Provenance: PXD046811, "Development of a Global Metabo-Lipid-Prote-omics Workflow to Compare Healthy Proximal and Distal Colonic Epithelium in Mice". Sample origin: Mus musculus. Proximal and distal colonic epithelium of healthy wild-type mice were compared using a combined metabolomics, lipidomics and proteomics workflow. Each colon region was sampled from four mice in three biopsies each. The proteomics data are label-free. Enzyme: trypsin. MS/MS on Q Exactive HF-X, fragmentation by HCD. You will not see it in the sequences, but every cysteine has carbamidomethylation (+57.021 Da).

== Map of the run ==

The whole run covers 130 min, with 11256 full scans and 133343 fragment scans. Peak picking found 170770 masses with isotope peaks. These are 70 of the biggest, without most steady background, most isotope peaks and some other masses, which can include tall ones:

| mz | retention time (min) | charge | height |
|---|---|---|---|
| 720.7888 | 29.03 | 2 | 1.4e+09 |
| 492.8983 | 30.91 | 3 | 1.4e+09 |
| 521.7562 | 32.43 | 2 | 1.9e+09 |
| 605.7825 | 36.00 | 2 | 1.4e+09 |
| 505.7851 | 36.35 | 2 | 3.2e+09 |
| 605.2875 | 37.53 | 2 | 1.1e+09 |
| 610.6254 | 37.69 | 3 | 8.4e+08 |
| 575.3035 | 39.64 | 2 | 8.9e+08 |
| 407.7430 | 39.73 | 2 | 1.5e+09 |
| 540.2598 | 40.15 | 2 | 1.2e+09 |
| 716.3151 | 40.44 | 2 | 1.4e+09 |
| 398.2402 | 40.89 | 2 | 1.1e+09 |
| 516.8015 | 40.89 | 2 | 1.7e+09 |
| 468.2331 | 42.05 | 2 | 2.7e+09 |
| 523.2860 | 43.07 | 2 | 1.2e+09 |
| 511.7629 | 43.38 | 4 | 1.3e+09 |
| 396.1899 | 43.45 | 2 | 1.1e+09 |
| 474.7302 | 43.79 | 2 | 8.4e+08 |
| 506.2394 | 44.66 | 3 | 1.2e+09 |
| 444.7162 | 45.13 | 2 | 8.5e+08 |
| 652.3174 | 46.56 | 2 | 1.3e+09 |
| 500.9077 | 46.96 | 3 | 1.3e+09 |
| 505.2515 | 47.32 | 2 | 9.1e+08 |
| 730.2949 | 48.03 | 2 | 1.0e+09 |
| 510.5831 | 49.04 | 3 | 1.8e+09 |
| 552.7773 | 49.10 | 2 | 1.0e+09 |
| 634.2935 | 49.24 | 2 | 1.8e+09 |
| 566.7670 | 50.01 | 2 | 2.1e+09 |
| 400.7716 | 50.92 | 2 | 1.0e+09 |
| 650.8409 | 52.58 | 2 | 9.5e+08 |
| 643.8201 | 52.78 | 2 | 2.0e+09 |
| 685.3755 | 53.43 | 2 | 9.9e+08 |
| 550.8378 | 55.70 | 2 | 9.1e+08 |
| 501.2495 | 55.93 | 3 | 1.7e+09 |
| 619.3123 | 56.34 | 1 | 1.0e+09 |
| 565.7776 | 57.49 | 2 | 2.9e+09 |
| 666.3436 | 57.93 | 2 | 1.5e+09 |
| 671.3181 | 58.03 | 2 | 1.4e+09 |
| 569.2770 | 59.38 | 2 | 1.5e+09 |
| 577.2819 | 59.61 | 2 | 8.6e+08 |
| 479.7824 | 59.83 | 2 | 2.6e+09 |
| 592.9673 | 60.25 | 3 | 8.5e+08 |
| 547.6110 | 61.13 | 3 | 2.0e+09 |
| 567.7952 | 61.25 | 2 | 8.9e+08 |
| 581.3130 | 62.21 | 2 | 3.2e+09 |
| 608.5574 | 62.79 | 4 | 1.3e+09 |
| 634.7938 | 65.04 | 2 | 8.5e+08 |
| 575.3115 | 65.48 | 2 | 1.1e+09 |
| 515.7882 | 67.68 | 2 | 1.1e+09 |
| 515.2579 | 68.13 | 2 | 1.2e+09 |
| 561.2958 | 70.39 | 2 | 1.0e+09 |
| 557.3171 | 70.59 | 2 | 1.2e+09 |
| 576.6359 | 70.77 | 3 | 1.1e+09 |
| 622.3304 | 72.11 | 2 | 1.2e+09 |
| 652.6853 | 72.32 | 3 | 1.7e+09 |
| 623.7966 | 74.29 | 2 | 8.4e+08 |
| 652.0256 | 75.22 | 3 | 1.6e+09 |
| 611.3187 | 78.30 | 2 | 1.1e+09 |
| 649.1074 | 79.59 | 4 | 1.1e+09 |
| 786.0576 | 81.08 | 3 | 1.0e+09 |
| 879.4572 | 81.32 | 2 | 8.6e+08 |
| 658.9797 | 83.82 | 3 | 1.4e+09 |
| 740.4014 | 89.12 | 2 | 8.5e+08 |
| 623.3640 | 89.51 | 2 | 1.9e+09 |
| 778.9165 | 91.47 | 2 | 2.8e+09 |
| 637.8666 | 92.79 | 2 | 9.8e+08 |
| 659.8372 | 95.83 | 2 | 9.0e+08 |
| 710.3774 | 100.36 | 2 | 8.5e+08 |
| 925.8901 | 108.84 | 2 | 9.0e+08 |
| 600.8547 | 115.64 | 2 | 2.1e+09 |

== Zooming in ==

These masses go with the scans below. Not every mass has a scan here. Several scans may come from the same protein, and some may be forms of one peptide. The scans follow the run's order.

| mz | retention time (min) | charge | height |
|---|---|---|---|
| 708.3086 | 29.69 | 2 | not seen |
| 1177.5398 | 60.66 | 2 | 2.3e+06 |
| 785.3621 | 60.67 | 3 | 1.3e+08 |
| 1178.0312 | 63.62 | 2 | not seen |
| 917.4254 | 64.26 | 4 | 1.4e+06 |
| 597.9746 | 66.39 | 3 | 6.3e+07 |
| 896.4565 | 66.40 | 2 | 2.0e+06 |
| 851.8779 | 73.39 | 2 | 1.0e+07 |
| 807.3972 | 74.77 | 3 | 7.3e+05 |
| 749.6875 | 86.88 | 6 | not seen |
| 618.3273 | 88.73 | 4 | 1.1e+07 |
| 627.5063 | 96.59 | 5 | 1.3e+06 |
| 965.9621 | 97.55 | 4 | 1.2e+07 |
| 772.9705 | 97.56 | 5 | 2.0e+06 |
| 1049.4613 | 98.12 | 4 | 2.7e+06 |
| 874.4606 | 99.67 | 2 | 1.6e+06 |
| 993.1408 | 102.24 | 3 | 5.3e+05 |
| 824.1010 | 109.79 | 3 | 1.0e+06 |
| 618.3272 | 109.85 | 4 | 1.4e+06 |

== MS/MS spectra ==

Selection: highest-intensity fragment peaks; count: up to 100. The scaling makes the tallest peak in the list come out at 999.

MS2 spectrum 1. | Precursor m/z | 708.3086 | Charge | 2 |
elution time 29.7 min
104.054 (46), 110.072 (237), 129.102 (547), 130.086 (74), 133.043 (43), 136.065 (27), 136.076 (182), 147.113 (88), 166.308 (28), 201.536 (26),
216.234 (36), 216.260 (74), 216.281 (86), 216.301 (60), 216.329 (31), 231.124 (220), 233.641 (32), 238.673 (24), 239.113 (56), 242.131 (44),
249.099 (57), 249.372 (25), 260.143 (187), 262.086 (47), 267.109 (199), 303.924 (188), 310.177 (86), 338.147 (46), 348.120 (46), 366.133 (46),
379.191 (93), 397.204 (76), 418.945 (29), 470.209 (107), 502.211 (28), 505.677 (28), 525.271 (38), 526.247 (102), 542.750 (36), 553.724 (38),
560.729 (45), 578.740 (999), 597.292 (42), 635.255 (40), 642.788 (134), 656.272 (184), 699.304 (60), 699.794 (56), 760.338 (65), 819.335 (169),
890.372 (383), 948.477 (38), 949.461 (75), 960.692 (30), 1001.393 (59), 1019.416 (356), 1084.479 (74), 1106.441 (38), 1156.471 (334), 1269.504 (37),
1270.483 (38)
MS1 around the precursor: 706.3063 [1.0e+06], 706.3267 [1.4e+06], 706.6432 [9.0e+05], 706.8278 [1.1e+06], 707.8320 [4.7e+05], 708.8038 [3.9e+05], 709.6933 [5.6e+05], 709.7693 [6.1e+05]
Proposed sequence: MKHEAYGECYK
Estimated probability: 99%
From: Collagen alpha-2(VI) chain (Col6a2, Q02788)
Marked peaks: 104.05 = imm M | 110.07 = imm H | 129.10 = y1-18 | 130.09 = y1-17 | 133.04 = imm C(cam) | 136.08 = imm Y | 147.11 = y1 | 239.11 = int HE-28 | 242.13 = b2-18 | 249.10 = int HE-18 | 260.14 = b2 | 267.11 = int HE | 310.18 = y2 | 338.15 = int HEA | 379.19 = b3-18 | 397.20 = b3 | 470.21 = y3 | 526.25 = b4 | 553.72 = b9(2+) | 578.74 = y9(2+) | 635.26 = b10(2+) | 642.79 = y10(2+) | 656.27 = y5 | 699.30 = parent-18(2+) | 699.79 = parent-17(2+) | 819.34 = y6 | 890.37 = y7 | 1019.42 = y8 | 1106.44 = b9 | 1156.47 = y9 | 1269.50 = b10

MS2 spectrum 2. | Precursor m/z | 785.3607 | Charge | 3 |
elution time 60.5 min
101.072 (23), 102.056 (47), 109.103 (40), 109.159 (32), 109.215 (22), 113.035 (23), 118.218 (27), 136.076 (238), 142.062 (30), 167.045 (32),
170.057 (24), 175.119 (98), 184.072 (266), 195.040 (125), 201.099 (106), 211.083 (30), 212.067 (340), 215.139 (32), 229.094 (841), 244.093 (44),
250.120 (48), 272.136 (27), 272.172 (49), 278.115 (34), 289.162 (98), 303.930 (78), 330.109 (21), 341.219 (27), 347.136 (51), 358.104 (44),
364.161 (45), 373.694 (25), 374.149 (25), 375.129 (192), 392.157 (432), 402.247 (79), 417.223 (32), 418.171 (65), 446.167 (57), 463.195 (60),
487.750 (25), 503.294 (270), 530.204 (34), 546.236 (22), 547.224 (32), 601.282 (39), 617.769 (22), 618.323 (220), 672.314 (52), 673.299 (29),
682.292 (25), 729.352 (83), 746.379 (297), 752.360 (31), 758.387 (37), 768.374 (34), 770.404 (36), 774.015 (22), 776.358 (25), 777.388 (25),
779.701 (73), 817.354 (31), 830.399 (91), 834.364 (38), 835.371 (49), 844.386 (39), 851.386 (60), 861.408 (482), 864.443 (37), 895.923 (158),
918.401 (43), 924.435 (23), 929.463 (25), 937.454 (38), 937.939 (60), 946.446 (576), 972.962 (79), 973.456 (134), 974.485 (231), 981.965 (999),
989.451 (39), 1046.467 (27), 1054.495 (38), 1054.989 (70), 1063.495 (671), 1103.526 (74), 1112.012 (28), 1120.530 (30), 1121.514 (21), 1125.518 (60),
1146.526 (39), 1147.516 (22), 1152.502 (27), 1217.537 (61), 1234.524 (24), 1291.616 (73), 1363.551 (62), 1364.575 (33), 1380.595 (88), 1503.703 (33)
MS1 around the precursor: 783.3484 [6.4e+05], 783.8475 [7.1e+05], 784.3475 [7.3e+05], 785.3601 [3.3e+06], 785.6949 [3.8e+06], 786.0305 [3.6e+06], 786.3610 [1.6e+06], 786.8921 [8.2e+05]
Proposed sequence: NNYATMRPDSTEIDQDTINR
Estimated probability: 99%
From: Collagen alpha-2(VI) chain (Col6a2, Q02788)
Marked peaks: 101.07 = imm Q | 102.06 = imm E | 136.08 = imm Y | 175.12 = y1 | 201.10 = a2 | 211.08 = b2-18 | 212.07 = b2-17 | 215.14 = int TI | 229.09 = b2 | 244.09 = int DQ | 250.12 = int NY-28 | 272.14 = y2-17 | 278.12 = int NY | 289.16 = y2 | 364.16 = a3 | 373.69 = y6(2+) | 374.15 = b3-18 | 375.13 = b3-17 | 392.16 = b3 | 402.25 = y3 | 446.17 = b4-17 | 463.20 = b4 | 487.75 = y8(2+) | 503.29 = y4 | 546.24 = b5-18 | 617.77 = b11-17(2+) | 618.32 = y5 | 682.29 = b12-17(2+) | 729.35 = y6-17 | 746.38 = y6 | 752.36 = y13(2+) | 830.40 = y14(2+) | 834.36 = b7-17 | 844.39 = y7-17 | 851.39 = b7 | 861.41 = y7 | 895.92 = y15(2+) | 937.94 = y16-17(2+) | 946.45 = y16(2+) | 972.96 = y17-18(2+) | 973.46 = y17-17(2+) | 974.49 = y8 | 981.97 = y17(2+) | 1054.50 = y18-18(2+) | 1054.99 = y18-17(2+) | 1063.50 = y18(2+) | 1103.53 = y9 | 1112.01 = y19-17(2+) | 1120.53 = y19(2+) | 1234.52 = b11-17 | 1291.62 = y11 | 1363.55 = b12-17 | 1380.60 = b12 | 1503.70 = y13

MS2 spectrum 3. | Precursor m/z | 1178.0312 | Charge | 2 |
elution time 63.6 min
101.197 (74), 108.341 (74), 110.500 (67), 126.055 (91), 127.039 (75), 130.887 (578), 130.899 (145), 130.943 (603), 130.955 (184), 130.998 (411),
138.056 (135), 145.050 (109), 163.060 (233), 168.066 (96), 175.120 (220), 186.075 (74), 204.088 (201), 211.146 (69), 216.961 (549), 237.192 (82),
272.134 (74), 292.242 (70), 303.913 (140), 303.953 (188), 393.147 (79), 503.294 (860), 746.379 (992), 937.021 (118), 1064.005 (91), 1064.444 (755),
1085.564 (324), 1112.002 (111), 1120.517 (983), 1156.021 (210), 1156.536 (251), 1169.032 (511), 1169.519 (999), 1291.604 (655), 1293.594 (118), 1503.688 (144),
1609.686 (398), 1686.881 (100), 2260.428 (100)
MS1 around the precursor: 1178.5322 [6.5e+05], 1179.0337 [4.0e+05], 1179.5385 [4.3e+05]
Relative to scan 2, the neutral mass is about 0.99 Da heavier. Shared peaks include scan 2's y1, y4, y6, y11, y13 and y19(2+). Moved by the same mass: that scan's b3 to 393.15.
Proposed sequence: N[+0.9840]NYATMRPDSTEIDQDTINR
Estimated probability: 85%
Other candidates: anything else (confidence 15%)
From: Collagen alpha-2(VI) chain (Col6a2, Q02788)
Marked peaks: 175.12 = y1 | 272.13 = y2-17 | 393.15 = b3 | 503.29 = y4 | 746.38 = y6 | 1064.44 = b9 | 1112.00 = y19-17(2+) | 1120.52 = y19(2+) | 1169.03 = parent-18(2+) | 1169.52 = parent-17(2+) | 1291.60 = y11 | 1503.69 = y13 | 1609.69 = b14

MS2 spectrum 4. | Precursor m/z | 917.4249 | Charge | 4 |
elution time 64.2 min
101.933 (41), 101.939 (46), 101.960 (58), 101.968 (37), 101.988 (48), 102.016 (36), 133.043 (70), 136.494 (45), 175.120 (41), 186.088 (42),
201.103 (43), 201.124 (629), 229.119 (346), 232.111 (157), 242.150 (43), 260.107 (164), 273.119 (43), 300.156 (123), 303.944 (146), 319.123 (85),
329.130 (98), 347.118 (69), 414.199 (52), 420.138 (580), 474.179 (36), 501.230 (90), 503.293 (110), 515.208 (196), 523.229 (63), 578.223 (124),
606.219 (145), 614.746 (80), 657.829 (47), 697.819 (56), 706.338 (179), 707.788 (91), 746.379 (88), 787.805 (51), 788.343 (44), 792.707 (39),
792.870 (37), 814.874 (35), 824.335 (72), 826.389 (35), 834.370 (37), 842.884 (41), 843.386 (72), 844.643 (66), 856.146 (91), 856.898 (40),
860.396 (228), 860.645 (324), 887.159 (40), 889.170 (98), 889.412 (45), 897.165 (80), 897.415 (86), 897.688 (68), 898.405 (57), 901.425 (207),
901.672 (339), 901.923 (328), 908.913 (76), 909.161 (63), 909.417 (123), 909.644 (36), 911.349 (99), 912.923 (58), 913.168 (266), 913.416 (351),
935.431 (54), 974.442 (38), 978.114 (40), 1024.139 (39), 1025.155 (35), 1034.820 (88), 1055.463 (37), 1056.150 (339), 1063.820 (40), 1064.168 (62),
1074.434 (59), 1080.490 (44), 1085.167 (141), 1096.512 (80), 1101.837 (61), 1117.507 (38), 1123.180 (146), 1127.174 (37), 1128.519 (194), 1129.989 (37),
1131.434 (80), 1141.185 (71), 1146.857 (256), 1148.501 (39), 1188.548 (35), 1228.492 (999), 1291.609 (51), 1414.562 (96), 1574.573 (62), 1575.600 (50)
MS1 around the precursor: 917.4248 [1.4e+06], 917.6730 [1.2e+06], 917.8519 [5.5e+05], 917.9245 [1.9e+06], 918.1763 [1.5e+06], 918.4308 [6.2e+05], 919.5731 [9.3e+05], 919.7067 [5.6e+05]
Proposed sequence: DIANSPHELYRN[+0.9840]NYATM[+15.9949]RPDSTEIDQDTINR
Estimated probability: 40%
Other candidates: anything else (confidence 60%)
From: Collagen alpha-2(VI) chain (Col6a2, Q02788), if the peptide is right
Marked peaks: 175.12 = y1 | 201.12 = a2 | 229.12 = b2 | 273.12 = int ANS | 300.16 = b3 | 414.20 = b4 | 501.23 = b5 | 503.29 = y4 | 697.82 = b12-17(2+) | 706.34 = b12(2+) | 746.38 = y6 | 792.71 = b20(3+) | 843.39 = y7-18 | 860.40 = y29(4+) | 860.65 = y29(4+) M+1 | 897.42 = y22(3+) | 898.41 = b23(3+) | 901.43 = parent-64(4+) | 901.67 = parent-64(4+) M+1 | 901.92 = parent-64(4+) M+2 | 912.92 = parent-18(4+) | 913.17 = parent-17(4+) | 913.42 = parent-17(4+) M+1 | 974.44 = b25(3+) | 978.11 = y24(3+) | 1055.46 = b27(3+) | 1056.15 = y26(3+) | 1085.17 = y27(3+) | 1096.51 = y19-64(2+) | 1123.18 = y28(3+) | 1128.52 = y19(2+) | 1146.86 = y29(3+) | 1188.55 = b20(2+) | 1291.61 = y11

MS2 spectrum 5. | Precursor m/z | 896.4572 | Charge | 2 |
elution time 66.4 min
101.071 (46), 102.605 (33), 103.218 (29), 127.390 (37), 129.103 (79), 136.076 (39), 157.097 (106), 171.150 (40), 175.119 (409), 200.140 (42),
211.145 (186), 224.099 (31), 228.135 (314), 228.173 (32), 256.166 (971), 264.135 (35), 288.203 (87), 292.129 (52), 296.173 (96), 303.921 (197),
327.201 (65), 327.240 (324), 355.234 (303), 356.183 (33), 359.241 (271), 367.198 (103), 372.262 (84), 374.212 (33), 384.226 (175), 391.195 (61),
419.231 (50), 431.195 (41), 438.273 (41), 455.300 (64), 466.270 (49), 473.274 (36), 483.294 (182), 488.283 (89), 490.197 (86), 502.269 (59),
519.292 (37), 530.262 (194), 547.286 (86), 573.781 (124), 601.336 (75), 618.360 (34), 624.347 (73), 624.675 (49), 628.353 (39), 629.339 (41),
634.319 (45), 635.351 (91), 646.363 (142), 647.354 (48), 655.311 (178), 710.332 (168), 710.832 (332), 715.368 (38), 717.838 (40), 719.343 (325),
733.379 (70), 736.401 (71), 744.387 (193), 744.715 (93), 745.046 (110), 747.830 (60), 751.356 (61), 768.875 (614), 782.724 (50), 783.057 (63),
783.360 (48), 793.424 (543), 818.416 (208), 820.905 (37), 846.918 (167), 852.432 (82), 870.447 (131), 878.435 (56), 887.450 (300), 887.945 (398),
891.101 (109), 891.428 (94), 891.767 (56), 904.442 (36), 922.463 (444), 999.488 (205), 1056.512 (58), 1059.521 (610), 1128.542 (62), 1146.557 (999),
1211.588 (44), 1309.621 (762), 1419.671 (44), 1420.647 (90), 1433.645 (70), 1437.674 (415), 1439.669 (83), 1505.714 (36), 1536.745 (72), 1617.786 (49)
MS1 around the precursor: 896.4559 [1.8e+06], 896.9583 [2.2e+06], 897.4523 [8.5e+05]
Proposed sequence: VGVVQYSHEGTFEAIR
Estimated probability: 99%
From: Collagen alpha-2(VI) chain (Col6a2, Q02788)
Marked peaks: 101.07 = imm Q | 129.10 = a2 | 136.08 = imm Y | 157.10 = b2 | 175.12 = y1 | 200.14 = int VQ-28 | 228.14 = int VQ | 228.17 = a3 | 256.17 = b3 | 264.14 = int QY-28 | 288.20 = y2 | 292.13 = int QY | 327.20 = int VVQ | 327.24 = a4 | 355.23 = b4 | 359.24 = y3 | 384.23 = int GVVQ | 391.20 = int VQY | 455.30 = a5 | 466.27 = b5-17 | 483.29 = b5 | 488.28 = y4 | 530.26 = y9(2+) | 573.78 = y10(2+) | 618.36 = a6 | 635.35 = y5 | 646.36 = b6 | 655.31 = y11(2+) | 710.33 = y12-18(2+) | 710.83 = y12-17(2+) | 719.34 = y12(2+) | 736.40 = y6 | 768.88 = y13(2+) | 793.42 = y7 | 818.42 = y14(2+) | 846.92 = y15(2+) | 852.43 = b8-18 | 870.45 = b8 | 887.45 = parent-18(2+) | 887.95 = parent-17(2+) | 922.46 = y8 | 999.49 = b9 | 1056.51 = b10 | 1059.52 = y9 | 1128.54 = y10-18 | 1146.56 = y10 | 1309.62 = y11 | 1419.67 = y12-18 | 1420.65 = y12-17 | 1437.67 = y12 | 1536.75 = y13 | 1617.79 = b15

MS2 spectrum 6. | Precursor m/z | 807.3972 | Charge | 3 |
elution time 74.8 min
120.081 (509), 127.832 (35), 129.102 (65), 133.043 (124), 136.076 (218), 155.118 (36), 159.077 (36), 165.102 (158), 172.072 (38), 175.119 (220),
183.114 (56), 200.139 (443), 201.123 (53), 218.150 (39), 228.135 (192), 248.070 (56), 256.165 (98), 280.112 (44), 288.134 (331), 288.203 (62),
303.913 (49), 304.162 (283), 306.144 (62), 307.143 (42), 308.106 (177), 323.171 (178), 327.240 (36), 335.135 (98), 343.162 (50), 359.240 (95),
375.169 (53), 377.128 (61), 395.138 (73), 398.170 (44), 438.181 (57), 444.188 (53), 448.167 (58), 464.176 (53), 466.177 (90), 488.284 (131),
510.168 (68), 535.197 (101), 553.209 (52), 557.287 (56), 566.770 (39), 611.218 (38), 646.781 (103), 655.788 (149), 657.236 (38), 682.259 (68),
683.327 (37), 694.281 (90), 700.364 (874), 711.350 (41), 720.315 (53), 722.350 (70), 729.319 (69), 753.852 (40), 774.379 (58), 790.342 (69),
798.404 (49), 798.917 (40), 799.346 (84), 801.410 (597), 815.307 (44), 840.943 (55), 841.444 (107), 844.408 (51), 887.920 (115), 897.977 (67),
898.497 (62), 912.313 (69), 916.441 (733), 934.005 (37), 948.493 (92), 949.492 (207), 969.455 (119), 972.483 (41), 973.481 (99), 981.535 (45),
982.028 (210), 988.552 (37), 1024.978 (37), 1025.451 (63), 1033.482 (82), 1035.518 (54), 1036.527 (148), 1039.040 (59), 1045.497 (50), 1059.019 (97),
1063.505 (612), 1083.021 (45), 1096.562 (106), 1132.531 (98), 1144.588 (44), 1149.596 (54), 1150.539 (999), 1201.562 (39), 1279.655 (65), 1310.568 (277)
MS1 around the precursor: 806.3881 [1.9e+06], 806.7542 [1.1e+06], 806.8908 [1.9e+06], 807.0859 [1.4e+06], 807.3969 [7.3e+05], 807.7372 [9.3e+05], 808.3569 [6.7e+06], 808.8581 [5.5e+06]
Compared with scan 5, this peptide measures about 628.27 Da heavier. The peaks in common include scan 5's b3 and y1. Moved by the same mass, divided by the ion's charge: that scan's y9(2+) to 844.41 (y14(2+) here), y10(2+) to 887.92 (y15(2+) here), y11(2+) to 969.46 (y16(2+) here), y12(2+) to 1033.48 (y17(2+) here), y13(2+) to 1083.02 (y18(2+) here).
Proposed sequence: VGVVQYSHEGTFEAIRLDDER
Estimated probability: 90%
From: Collagen alpha-2(VI) chain (Col6a2, Q02788)
Marked peaks: 120.08 = imm F | 129.10 = a2 | 136.08 = imm Y | 175.12 = y1 | 256.17 = b3 | 288.13 = int GTF-18 | 304.16 = y2 | 306.14 = int GTF | 711.35 = y12(2+) | 722.35 = y18(3+) | 774.38 = y20(3+) | 844.41 = y14(2+) | 887.92 = y15(2+) | 969.46 = y16(2+) | 1024.98 = y17-17(2+) | 1033.48 = y17(2+) | 1059.02 = b19(2+) | 1083.02 = y18(2+)
Further peaks fit a co-eluting peptide: NGYELSPTAAANFTR (2+), giving 172.07 = b2 | 335.14 = b3 | 464.18 = b4 | 948.49 = y9 | 1035.52 = y10

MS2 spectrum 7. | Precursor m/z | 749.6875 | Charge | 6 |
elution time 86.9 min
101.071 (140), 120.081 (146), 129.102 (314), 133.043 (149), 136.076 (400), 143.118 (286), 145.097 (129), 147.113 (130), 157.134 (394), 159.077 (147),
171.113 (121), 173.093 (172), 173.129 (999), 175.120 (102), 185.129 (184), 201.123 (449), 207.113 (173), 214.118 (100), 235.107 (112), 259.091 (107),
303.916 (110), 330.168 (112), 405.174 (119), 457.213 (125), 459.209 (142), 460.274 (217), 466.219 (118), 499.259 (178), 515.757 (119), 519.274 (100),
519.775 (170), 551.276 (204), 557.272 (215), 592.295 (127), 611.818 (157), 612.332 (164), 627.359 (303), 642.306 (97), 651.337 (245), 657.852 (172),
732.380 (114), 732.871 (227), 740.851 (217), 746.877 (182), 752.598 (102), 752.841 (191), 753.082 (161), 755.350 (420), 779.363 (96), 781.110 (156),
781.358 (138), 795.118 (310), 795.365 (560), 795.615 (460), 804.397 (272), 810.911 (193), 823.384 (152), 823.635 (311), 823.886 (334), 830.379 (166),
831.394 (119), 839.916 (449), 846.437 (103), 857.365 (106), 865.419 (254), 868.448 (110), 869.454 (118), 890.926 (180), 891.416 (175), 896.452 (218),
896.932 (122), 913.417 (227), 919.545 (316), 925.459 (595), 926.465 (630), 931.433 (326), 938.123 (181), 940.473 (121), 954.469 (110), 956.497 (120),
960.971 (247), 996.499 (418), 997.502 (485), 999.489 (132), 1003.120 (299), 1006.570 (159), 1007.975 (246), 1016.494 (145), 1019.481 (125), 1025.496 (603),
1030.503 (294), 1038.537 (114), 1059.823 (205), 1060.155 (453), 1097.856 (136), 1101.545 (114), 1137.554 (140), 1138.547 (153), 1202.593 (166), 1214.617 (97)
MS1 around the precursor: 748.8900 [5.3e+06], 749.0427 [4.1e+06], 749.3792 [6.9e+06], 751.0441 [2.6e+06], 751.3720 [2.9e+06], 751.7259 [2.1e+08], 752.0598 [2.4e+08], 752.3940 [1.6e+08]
Proposed sequence: ALCDRDVTVTAIGIGDM[+15.9949]FHETHESENLYSIACDKPQQVR at M+1
Estimated probability: 50%
Other candidates: ALCDRDVTVTAIGIGDM[+15.9949]FHETHESEN[+0.9840]LYSIACDKPQQVR (confidence 15%); anything else (confidence 35%)
From: Collagen alpha-2(VI) chain (Col6a2, Q02788), if the peptide is right
Marked peaks (top candidate): 101.07 = imm Q | 120.08 = imm F | 133.04 = imm C(cam) | 136.08 = imm Y | 157.13 = a2 | 175.12 = y1 | 185.13 = b2 | 457.21 = b8-18(2+) | 466.22 = b8(2+) | 515.76 = b9(2+) | 551.28 = y9(2+) | 557.27 = b10-18(2+) | 627.36 = y5 | 651.34 = y11(2+) | 732.87 = y12(2+) | 830.38 = b7 | 846.44 = y14(2+) | 891.42 = b24(3+) | 913.42 = b8-18 | 931.43 = b8 | 954.47 = y16(2+) | 1003.12 = y25(3+) | 1030.50 = b9 | 1059.82 = y27(3+) | 1060.16 = y27(3+) M+1 | 1101.55 = y9 | 1202.59 = b11 | 1214.62 = y10

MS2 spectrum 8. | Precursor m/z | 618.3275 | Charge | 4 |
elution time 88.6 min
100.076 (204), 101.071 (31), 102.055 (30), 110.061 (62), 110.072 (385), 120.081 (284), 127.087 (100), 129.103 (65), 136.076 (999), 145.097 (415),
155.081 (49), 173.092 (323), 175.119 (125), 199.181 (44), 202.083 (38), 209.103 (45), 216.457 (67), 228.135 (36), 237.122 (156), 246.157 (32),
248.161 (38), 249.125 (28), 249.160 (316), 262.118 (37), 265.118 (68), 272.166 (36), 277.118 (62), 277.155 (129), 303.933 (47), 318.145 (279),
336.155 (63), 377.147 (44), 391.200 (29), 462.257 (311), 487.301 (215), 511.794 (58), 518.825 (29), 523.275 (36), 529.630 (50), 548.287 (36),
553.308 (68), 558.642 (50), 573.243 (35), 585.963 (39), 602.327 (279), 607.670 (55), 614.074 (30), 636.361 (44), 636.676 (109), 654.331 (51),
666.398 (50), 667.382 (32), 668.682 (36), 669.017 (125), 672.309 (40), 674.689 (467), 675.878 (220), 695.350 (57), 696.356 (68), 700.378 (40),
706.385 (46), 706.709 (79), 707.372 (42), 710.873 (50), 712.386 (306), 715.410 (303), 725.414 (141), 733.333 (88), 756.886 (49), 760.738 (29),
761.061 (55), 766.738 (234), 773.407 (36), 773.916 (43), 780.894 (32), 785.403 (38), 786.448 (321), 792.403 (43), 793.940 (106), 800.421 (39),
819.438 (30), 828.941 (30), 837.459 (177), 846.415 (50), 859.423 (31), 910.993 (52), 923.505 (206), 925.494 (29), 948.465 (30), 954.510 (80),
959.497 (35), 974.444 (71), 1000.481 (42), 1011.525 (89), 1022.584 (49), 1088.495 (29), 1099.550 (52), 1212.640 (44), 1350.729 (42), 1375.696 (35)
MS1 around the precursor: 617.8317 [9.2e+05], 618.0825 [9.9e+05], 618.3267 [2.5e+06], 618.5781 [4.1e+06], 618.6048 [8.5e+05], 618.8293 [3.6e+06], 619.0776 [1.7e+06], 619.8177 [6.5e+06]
Proposed sequence: ATYLNSFSHVGTGIVHAIN[+0.9840]NVVR
Estimated probability: 98%
From: Collagen alpha-2(VI) chain (Col6a2, Q02788)
Marked peaks: 110.07 = imm H | 120.08 = imm F | 136.08 = imm Y | 145.10 = a2 | 155.08 = b2-18 | 173.09 = b2 | 175.12 = y1 | 202.08 = int NS | 209.10 = int HA | 228.14 = int LN | 237.12 = int TY-28 | 249.16 = int YL-28 | 265.12 = int TY | 277.16 = int YL | 318.15 = b3-18 | 336.16 = b3 | 391.20 = int YLN | 462.26 = y8(2+) | 487.30 = y4 | 511.79 = y9(2+) | 529.63 = y15(3+) | 558.64 = y16(3+) | 585.96 = b17(3+) | 602.33 = y5 | 607.67 = y17(3+) | 614.07 = parent-17(4+) | 636.68 = y18(3+) | 674.69 = y19(3+) | 675.88 = y13(2+) | 712.39 = y20(3+) | 715.41 = y6 | 725.41 = y14(2+) | 766.74 = y21(3+) | 786.45 = y7 | 793.94 = y15(2+) | 800.42 = y22(3+) | 828.94 = y16-17(2+) | 837.46 = y16(2+) | 910.99 = y17(2+) | 923.51 = y8 | 954.51 = y18(2+) | 1011.53 = y19(2+) | 1022.58 = y9

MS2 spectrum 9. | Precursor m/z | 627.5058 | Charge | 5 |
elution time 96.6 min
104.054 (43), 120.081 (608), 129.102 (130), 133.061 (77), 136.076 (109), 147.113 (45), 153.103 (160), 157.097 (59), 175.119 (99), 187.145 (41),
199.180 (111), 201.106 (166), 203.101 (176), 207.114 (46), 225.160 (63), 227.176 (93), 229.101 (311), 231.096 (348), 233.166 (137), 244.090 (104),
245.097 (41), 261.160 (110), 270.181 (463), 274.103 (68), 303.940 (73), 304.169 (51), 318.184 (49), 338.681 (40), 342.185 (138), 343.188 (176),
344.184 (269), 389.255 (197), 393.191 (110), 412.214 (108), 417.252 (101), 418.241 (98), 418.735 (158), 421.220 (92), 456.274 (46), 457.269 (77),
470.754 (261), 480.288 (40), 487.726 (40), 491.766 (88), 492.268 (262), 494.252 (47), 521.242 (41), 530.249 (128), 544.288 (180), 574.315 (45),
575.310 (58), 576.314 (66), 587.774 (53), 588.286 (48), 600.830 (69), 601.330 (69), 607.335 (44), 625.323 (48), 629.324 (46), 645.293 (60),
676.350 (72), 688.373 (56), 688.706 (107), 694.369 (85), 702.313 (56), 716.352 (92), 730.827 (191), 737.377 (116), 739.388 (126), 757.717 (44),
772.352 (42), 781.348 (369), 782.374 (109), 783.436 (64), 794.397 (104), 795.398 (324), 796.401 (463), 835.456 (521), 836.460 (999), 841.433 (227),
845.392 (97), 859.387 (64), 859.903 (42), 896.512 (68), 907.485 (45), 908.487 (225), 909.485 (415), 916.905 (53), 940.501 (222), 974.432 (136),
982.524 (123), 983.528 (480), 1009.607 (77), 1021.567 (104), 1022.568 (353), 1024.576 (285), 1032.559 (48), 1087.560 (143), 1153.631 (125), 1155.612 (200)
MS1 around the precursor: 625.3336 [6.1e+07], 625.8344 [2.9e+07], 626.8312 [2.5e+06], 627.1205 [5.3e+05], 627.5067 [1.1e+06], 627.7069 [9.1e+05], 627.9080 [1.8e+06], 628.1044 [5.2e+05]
Proposed sequence: RHAELSFVFLTDGVTGNDSLEESVHSMR
Estimated probability: 99%
From: Collagen alpha-2(VI) chain (Col6a2, Q02788)
Marked peaks: 104.05 = imm M | 120.08 = imm F | 175.12 = y1 | 274.10 = int TDG | 304.17 = b5(2+) | 338.68 = b6-18(2+) | 393.19 = y3 | 412.21 = b7-18(2+) | 421.22 = b7(2+) | 470.75 = b8(2+) | 487.73 = y8(2+) | 494.25 = b4 | 521.24 = y14(3+) | 530.25 = y4 | 544.29 = b9(2+) | 587.77 = y10(2+) | 600.83 = b10(2+) | 601.33 = b10(2+) M+1 | 607.34 = b5 | 629.32 = y5 | 645.29 = y11(2+) | 676.35 = b6-18 | 694.37 = b6 | 702.31 = y12(2+) | 716.35 = y6 | 730.83 = y13(2+) | 737.38 = b13(2+) | 772.35 = y14-18(2+) | 781.35 = y14(2+) | 841.43 = b7 | 845.39 = y7 | 859.39 = y16(2+) | 916.91 = y17(2+) | 940.50 = b8 | 974.43 = y8 | 1087.56 = b9
Further peaks fit a co-eluting peptide: VGIFPISYVEK (2+), giving 147.11 = y1 | 157.10 = b2 | 270.18 = b3 | 417.25 = b4 | 625.32 = y5 | 835.46 = y7 | 982.52 = y8

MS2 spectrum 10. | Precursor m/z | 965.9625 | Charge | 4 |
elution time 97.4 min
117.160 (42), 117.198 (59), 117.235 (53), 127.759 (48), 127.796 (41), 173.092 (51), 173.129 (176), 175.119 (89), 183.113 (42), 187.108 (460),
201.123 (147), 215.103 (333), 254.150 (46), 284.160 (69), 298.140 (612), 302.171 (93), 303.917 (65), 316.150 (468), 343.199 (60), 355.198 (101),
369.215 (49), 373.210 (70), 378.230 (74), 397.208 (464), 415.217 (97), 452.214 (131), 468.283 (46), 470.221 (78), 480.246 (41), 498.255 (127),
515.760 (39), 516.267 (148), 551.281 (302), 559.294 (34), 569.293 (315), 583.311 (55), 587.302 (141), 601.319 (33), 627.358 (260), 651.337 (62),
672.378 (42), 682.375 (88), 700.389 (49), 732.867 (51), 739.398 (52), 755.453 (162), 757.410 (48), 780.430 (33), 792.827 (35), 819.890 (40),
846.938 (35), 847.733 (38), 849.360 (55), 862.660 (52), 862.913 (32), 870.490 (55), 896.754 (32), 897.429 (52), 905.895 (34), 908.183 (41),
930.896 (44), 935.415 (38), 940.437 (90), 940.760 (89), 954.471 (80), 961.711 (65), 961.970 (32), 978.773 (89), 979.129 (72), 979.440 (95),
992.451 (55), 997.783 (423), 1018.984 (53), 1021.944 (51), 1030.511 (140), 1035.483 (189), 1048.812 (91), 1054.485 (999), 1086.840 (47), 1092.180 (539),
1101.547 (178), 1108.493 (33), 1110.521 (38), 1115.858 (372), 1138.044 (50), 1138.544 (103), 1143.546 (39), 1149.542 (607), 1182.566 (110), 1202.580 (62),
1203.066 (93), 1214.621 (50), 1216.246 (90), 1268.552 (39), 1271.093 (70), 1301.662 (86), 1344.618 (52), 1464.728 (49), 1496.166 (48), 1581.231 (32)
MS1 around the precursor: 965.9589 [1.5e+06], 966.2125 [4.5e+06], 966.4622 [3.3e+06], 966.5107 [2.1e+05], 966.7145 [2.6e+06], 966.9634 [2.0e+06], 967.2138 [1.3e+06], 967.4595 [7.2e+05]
Proposed sequence: DVTVTAIGIGDMFHETHESENLYSIACDKPQQVR
Estimated probability: 99%
From: Collagen alpha-2(VI) chain (Col6a2, Q02788)
Marked peaks: 173.09 = int TA | 173.13 = int VT-28 | 175.12 = y1 | 183.11 = int VT-18 | 187.11 = a2 | 201.12 = int VT | 215.10 = b2 | 284.16 = int TVT-18 | 298.14 = b3-18 | 302.17 = int TVT | 316.15 = b3 | 343.20 = int TAIG | 373.21 = int TVTA | 378.23 = y6(2+) | 397.21 = b4-18 | 415.22 = b4 | 498.26 = b5-18 | 515.76 = y8(2+) | 516.27 = b5 | 551.28 = y9(2+) | 569.29 = b6-18 | 587.30 = b6 | 627.36 = y5 | 651.34 = y11(2+) | 682.38 = b7-18 | 700.39 = b7 | 732.87 = y12(2+) | 739.40 = b8-18 | 755.45 = y6 | 757.41 = b8 | 847.73 = y21(3+) | 870.49 = b9 | 896.75 = y22(3+) | 940.44 = y23(3+) | 954.47 = y16(2+) | 961.71 = parent-17(4+) | 961.97 = parent-17(4+) M+1 | 978.77 = y24(3+) | 997.78 = b27(3+) | 1018.98 = y17(2+) | 1030.51 = y8 | 1035.48 = y26(3+) | 1054.49 = y27(3+) | 1092.18 = y28(3+) | 1101.55 = y9 | 1115.86 = y29(3+) | 1138.04 = y19(2+) | 1138.54 = y19(2+) M+1 | 1149.54 = y30(3+) | 1182.57 = y31(3+) | 1214.62 = y10 | 1216.25 = y32(3+) | 1271.09 = y21(2+) | 1301.66 = y11 | 1344.62 = y22(2+) | 1464.73 = y12 | 1581.23 = y27(2+)

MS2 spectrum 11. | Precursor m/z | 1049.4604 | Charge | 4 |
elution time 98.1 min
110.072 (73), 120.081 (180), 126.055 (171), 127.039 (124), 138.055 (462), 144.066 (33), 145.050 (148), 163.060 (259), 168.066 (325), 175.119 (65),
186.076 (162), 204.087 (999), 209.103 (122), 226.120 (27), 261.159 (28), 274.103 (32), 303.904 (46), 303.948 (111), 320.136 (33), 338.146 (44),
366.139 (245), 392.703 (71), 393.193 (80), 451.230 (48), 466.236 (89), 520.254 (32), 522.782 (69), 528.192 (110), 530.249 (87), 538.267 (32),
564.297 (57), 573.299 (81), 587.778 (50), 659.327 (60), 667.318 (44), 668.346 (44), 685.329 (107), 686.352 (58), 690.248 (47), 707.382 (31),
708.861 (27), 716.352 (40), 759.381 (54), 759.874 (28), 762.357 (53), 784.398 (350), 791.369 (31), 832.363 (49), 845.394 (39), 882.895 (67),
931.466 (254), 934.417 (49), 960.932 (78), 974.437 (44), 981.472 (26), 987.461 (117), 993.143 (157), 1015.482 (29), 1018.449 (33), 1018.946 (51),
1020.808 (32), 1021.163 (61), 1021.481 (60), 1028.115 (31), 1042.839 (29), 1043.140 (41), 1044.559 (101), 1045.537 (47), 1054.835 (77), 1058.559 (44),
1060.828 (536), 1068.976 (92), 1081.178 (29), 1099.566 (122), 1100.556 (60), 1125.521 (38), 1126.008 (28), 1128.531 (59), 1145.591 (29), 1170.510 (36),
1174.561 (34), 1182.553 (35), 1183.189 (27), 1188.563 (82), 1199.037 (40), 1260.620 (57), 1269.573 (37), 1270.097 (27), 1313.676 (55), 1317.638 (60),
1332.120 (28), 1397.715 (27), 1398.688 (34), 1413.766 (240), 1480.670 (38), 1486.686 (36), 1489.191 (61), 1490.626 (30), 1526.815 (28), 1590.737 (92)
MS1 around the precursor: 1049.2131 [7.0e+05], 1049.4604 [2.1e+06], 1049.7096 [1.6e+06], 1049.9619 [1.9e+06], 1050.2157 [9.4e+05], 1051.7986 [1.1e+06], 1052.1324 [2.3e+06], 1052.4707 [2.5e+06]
Proposed sequence: HAELSFVFLTDGVTGN[+1216.4229]DSLEESVHSMR at M+1
Estimated probability: 90%
From: Collagen alpha-2(VI) chain (Col6a2, Q02788)
Marked peaks: 110.07 = imm H | 120.08 = imm F | 138.06 = HexNAc fragment | 144.07 = HexNAc fragment | 168.07 = HexNAc-2H2O | 175.12 = y1 | 186.08 = HexNAc-H2O | 204.09 = HexNAc | 209.10 = b2 | 226.12 = b4(2+) | 261.16 = int FL | 274.10 = int TDG | 320.14 = b3-18 | 338.15 = b3 | 366.14 = HexHexNAc | 392.70 = b7(2+) | 393.19 = y3 | 451.23 = b4 | 466.24 = b8(2+) | 520.25 = b5-18 | 522.78 = b9(2+) | 528.19 = Hex2HexNAc | 530.25 = y4 | 538.27 = b5 | 564.30 = b10-18(2+) | 573.30 = b10(2+) | 587.78 = y10(2+) | 659.33 = b12(2+) | 667.32 = b6-18 | 685.33 = b6 | 708.86 = b13(2+) | 716.35 = y6 | 759.38 = b14(2+) | 784.40 = b7 | 845.39 = y7 | 931.47 = b8 | 974.44 = y8 | 993.14 = Y0(3+) | 1044.56 = b9 | 1060.83 = Y1(3+) | 1128.53 = Y2(3+) | 1145.59 = b10 | 1174.56 = y10 | 1182.55 = Y3(3+) | 1260.62 = b11 | 1317.64 = b12 | 1398.69 = b13-18 | 1489.19 = Y0(2+) | 1590.74 = Y1(2+)

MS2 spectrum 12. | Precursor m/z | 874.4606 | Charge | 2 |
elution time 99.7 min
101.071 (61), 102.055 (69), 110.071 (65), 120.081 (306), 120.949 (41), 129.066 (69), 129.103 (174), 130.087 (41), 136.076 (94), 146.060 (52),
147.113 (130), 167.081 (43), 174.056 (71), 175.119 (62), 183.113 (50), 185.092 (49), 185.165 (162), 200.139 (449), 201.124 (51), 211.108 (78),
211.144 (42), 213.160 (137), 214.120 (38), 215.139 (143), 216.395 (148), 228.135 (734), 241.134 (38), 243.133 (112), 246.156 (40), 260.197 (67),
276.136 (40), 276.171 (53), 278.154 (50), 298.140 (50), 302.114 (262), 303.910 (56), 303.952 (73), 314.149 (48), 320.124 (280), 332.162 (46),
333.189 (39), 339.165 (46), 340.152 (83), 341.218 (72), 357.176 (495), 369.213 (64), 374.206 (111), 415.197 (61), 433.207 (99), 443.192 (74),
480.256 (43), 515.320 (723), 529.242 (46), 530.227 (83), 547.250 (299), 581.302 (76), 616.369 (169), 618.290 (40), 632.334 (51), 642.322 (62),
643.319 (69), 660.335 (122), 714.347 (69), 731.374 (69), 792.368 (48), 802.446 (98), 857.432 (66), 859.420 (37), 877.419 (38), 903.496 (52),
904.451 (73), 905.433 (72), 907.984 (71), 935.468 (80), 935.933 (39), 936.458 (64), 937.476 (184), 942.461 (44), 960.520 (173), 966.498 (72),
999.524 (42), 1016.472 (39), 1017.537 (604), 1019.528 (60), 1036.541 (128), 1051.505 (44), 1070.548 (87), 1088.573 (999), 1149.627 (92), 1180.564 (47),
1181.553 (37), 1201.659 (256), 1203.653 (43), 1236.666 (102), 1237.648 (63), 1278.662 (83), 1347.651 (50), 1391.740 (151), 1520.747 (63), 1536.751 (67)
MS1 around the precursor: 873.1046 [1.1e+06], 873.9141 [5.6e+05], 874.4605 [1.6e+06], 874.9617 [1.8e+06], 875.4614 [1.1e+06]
Proposed sequence: NLEW[+3.9949]IAGGTWTPSALK
Estimated probability: 90%
From: Collagen alpha-2(VI) chain (Col6a2, Q02788)
Marked peaks: 101.07 = int AG-28 | 102.06 = imm E | 129.07 = int AG | 129.10 = y1-18 | 130.09 = y1-17 | 147.11 = y1 | 167.08 = int PS-18 | 185.09 = int PS | 200.14 = a2 | 211.11 = b2-17 | 215.14 = int LE-28 | 228.14 = b2 | 243.13 = int LE | 260.20 = y2 | 302.11 = int EW[+3.9949]-18 | 320.12 = int EW[+3.9949] | 339.17 = b3-18 | 340.15 = b3-17 | 357.18 = b3 | 369.21 = int PSAL | 415.20 = int LEW[+3.9949]-18 | 433.21 = int LEW[+3.9949] | 515.32 = y5 | 529.24 = b4-18 | 530.23 = b4-17 | 547.25 = b4 | 616.37 = y6 | 642.32 = b5-18 | 660.34 = b5 | 714.35 = b6-17 | 731.37 = b6 | 802.45 = y7 | 903.50 = y8 | 960.52 = y9 | 999.52 = y10-18 | 1017.54 = y10 | 1088.57 = y11 | 1201.66 = y12 | 1391.74 = y13

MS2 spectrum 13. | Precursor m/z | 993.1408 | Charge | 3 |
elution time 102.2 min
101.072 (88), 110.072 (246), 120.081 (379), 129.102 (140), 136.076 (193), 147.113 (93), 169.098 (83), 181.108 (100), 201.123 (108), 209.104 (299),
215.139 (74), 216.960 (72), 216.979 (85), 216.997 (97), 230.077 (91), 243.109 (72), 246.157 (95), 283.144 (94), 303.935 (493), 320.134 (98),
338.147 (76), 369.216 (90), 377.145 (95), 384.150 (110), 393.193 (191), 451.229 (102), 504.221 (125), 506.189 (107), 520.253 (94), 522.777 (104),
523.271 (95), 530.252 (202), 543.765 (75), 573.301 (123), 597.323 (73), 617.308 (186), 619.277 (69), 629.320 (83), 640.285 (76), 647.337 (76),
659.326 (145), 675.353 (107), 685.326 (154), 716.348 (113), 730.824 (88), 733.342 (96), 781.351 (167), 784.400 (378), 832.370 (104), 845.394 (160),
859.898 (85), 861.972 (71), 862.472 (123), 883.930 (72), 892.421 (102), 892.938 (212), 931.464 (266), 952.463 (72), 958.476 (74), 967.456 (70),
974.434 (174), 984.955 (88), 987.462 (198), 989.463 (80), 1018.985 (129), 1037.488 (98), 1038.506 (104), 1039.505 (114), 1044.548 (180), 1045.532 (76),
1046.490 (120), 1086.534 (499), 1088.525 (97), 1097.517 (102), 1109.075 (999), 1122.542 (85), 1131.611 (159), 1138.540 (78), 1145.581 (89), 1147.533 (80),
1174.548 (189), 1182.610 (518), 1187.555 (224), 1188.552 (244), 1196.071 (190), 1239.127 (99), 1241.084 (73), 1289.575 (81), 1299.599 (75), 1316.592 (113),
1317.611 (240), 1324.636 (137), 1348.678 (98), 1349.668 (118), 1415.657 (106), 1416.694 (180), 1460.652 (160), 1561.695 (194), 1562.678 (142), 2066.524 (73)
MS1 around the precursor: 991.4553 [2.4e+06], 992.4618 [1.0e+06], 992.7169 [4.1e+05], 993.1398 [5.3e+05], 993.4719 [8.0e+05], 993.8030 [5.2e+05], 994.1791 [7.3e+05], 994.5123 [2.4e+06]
Against scan 9, the neutral mass is about 156.09 Da lighter. Recurring here: that scan's y3, y4, y5, y6, y7, y8, y13(2+) and y14(2+). Moved by the same mass, divided by the ion's charge: scan 9's b7 to 685.33 (b6 here), b8 to 784.40 (b7 here), b9 to 931.46 (b8 here), b10(2+) to 522.78 (b9(2+) here), b13(2+) to 659.33 (b12(2+) here).
Proposed sequence: HAELSFVFLTDGVTGNDSLEESVHSMR
Estimated probability: 99%
From: Collagen alpha-2(VI) chain (Col6a2, Q02788)
Marked peaks: 110.07 = imm H | 120.08 = imm F | 181.11 = a2 | 209.10 = b2 | 320.13 = b3-18 | 338.15 = b3 | 393.19 = y3 | 451.23 = b4 | 520.25 = b5-18 | 522.78 = b9(2+) | 530.25 = y4 | 573.30 = b10(2+) | 629.32 = y5 | 659.33 = b12(2+) | 685.33 = b6 | 716.35 = y6 | 730.82 = y13(2+) | 781.35 = y14(2+) | 784.40 = b7 | 845.39 = y7 | 931.46 = b8 | 974.43 = y8 | 987.46 = parent-17(3+) | 1044.55 = b9 | 1097.52 = y20(2+) | 1122.54 = b21-18(2+) | 1138.54 = y21-17(2+) | 1145.58 = b10 | 1174.55 = y10 | 1289.58 = y11 | 1416.69 = b13 | 1460.65 = y13 | 1561.70 = y14

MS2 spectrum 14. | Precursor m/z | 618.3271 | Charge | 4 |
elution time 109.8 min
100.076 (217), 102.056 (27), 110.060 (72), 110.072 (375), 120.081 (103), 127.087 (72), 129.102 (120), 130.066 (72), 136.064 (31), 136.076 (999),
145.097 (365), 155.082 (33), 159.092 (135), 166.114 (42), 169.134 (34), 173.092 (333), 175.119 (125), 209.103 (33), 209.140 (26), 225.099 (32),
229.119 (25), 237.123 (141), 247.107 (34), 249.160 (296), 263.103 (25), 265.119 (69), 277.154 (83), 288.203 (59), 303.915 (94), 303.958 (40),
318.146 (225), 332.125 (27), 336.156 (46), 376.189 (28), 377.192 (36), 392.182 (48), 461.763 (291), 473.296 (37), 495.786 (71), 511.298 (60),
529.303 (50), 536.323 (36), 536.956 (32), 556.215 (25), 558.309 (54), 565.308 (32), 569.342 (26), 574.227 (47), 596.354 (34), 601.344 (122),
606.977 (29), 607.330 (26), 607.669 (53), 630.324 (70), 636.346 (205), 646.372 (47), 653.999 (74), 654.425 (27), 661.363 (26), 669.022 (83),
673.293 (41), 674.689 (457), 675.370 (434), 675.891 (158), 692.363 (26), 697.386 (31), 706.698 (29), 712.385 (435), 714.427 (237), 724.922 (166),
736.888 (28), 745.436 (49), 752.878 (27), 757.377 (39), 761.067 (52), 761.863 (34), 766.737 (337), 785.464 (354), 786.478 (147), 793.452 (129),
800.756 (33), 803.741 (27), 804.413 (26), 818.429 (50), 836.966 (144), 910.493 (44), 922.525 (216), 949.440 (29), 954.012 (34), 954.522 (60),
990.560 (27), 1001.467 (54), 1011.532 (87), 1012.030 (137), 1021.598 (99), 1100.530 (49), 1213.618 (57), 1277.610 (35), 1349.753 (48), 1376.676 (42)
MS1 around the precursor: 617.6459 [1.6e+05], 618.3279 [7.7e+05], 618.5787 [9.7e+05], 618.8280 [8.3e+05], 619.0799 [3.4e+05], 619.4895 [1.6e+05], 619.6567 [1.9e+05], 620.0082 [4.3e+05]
Same precursor as scan 8, but 21 min later. A modification may sit on another residue here, which would move the fragments between the two sites. Shared peaks include that scan's b2, b3, y1, y19(2+), y19(3+), y20(3+) and y21(3+).
Proposed sequence: ATYLN[+0.9840]SFSHVGTGIVHAINNVVR
Estimated probability: 95%
From: Collagen alpha-2(VI) chain (Col6a2, Q02788)
Marked peaks: 110.07 = imm H | 120.08 = imm F | 136.08 = imm Y | 145.10 = a2 | 155.08 = b2-18 | 173.09 = b2 | 175.12 = y1 | 209.10 = int HA | 225.10 = int SH | 229.12 = int LN[+0.9840] | 237.12 = int TY-28 | 247.11 = int TY-18 | 249.16 = int YL-28 | 265.12 = int TY | 277.15 = int YL | 318.15 = b3-18 | 336.16 = b3 | 392.18 = int YLN[+0.9840] | 461.76 = y8(2+) | 511.30 = y9(2+) | 529.30 = y15(3+) | 558.31 = y16(3+) | 596.35 = y11(2+) | 601.34 = y5 | 607.33 = y17(3+) | 607.67 = y17(3+) M+1 | 636.35 = y18(3+) | 674.69 = y19(3+) | 712.39 = y20(3+) | 714.43 = y6 | 724.92 = y14(2+) | 766.74 = y21(3+) | 785.46 = y7 | 793.45 = y15(2+) | 836.97 = y16(2+) | 910.49 = y17(2+) | 922.53 = y8 | 954.01 = y18(2+) | 954.52 = y18(2+) M+1 | 1011.53 = y19(2+) | 1012.03 = y19(2+) M+1 | 1021.60 = y9 | 1349.75 = y13

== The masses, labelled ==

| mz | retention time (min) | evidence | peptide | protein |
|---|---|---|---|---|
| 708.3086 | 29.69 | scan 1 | MKHEAYGECYK | Col6a2 |
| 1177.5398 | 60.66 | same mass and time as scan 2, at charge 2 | NNYATMRPDSTEIDQDTINR | Col6a2 |
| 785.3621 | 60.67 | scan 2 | NNYATMRPDSTEIDQDTINR | Col6a2 |
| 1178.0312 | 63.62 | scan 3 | N[+0.9840]NYATMRPDSTEIDQDTINR | Col6a2 |
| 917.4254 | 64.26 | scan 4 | DIANSPHELYRN[+0.9840]NYATM[+15.9949]RPDSTEIDQDTINR (only a guess) | Col6a2, if the peptide is right |
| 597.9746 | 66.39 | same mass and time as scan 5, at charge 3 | VGVVQYSHEGTFEAIR | Col6a2 |
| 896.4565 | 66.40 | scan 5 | VGVVQYSHEGTFEAIR | Col6a2 |
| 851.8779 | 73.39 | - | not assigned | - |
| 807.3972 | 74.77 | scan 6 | VGVVQYSHEGTFEAIRLDDER | Col6a2 |
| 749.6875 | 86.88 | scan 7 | ALCDRDVTVTAIGIGDM[+15.9949]FHETHESENLYSIACDKPQQVR at M+1 (only a guess) | Col6a2, if the peptide is right |
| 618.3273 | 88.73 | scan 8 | ATYLNSFSHVGTGIVHAIN[+0.9840]NVVR | Col6a2 |
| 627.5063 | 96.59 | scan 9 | RHAELSFVFLTDGVTGNDSLEESVHSMR | Col6a2 |
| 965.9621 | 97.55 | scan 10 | DVTVTAIGIGDMFHETHESENLYSIACDKPQQVR | Col6a2 |
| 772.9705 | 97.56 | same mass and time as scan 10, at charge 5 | DVTVTAIGIGDMFHETHESENLYSIACDKPQQVR | Col6a2 |
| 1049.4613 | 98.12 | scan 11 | HAELSFVFLTDGVTGN[+1216.4229]DSLEESVHSMR at M+1 | Col6a2 |
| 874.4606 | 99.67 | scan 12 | NLEW[+3.9949]IAGGTWTPSALK | Col6a2 |
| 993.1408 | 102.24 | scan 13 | HAELSFVFLTDGVTGNDSLEESVHSMR | Col6a2 |
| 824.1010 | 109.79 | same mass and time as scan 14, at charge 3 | ATYLN[+0.9840]SFSHVGTGIVHAINNVVR | Col6a2 |
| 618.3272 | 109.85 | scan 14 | ATYLN[+0.9840]SFSHVGTGIVHAINNVVR | Col6a2 |

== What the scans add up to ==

- Scans 1, 2, 3, 5, 6, 8, 9, 10, 11, 12, 13 and 14: 9 peptides of Collagen alpha-2(VI) chain (Col6a2, Q02788). These scans cover residues 229-248, 253-263, 675-695, 708-723, 766-799, 923-945 and 953-980 of its 1034 residues. Scans 4 and 7 may belong here too.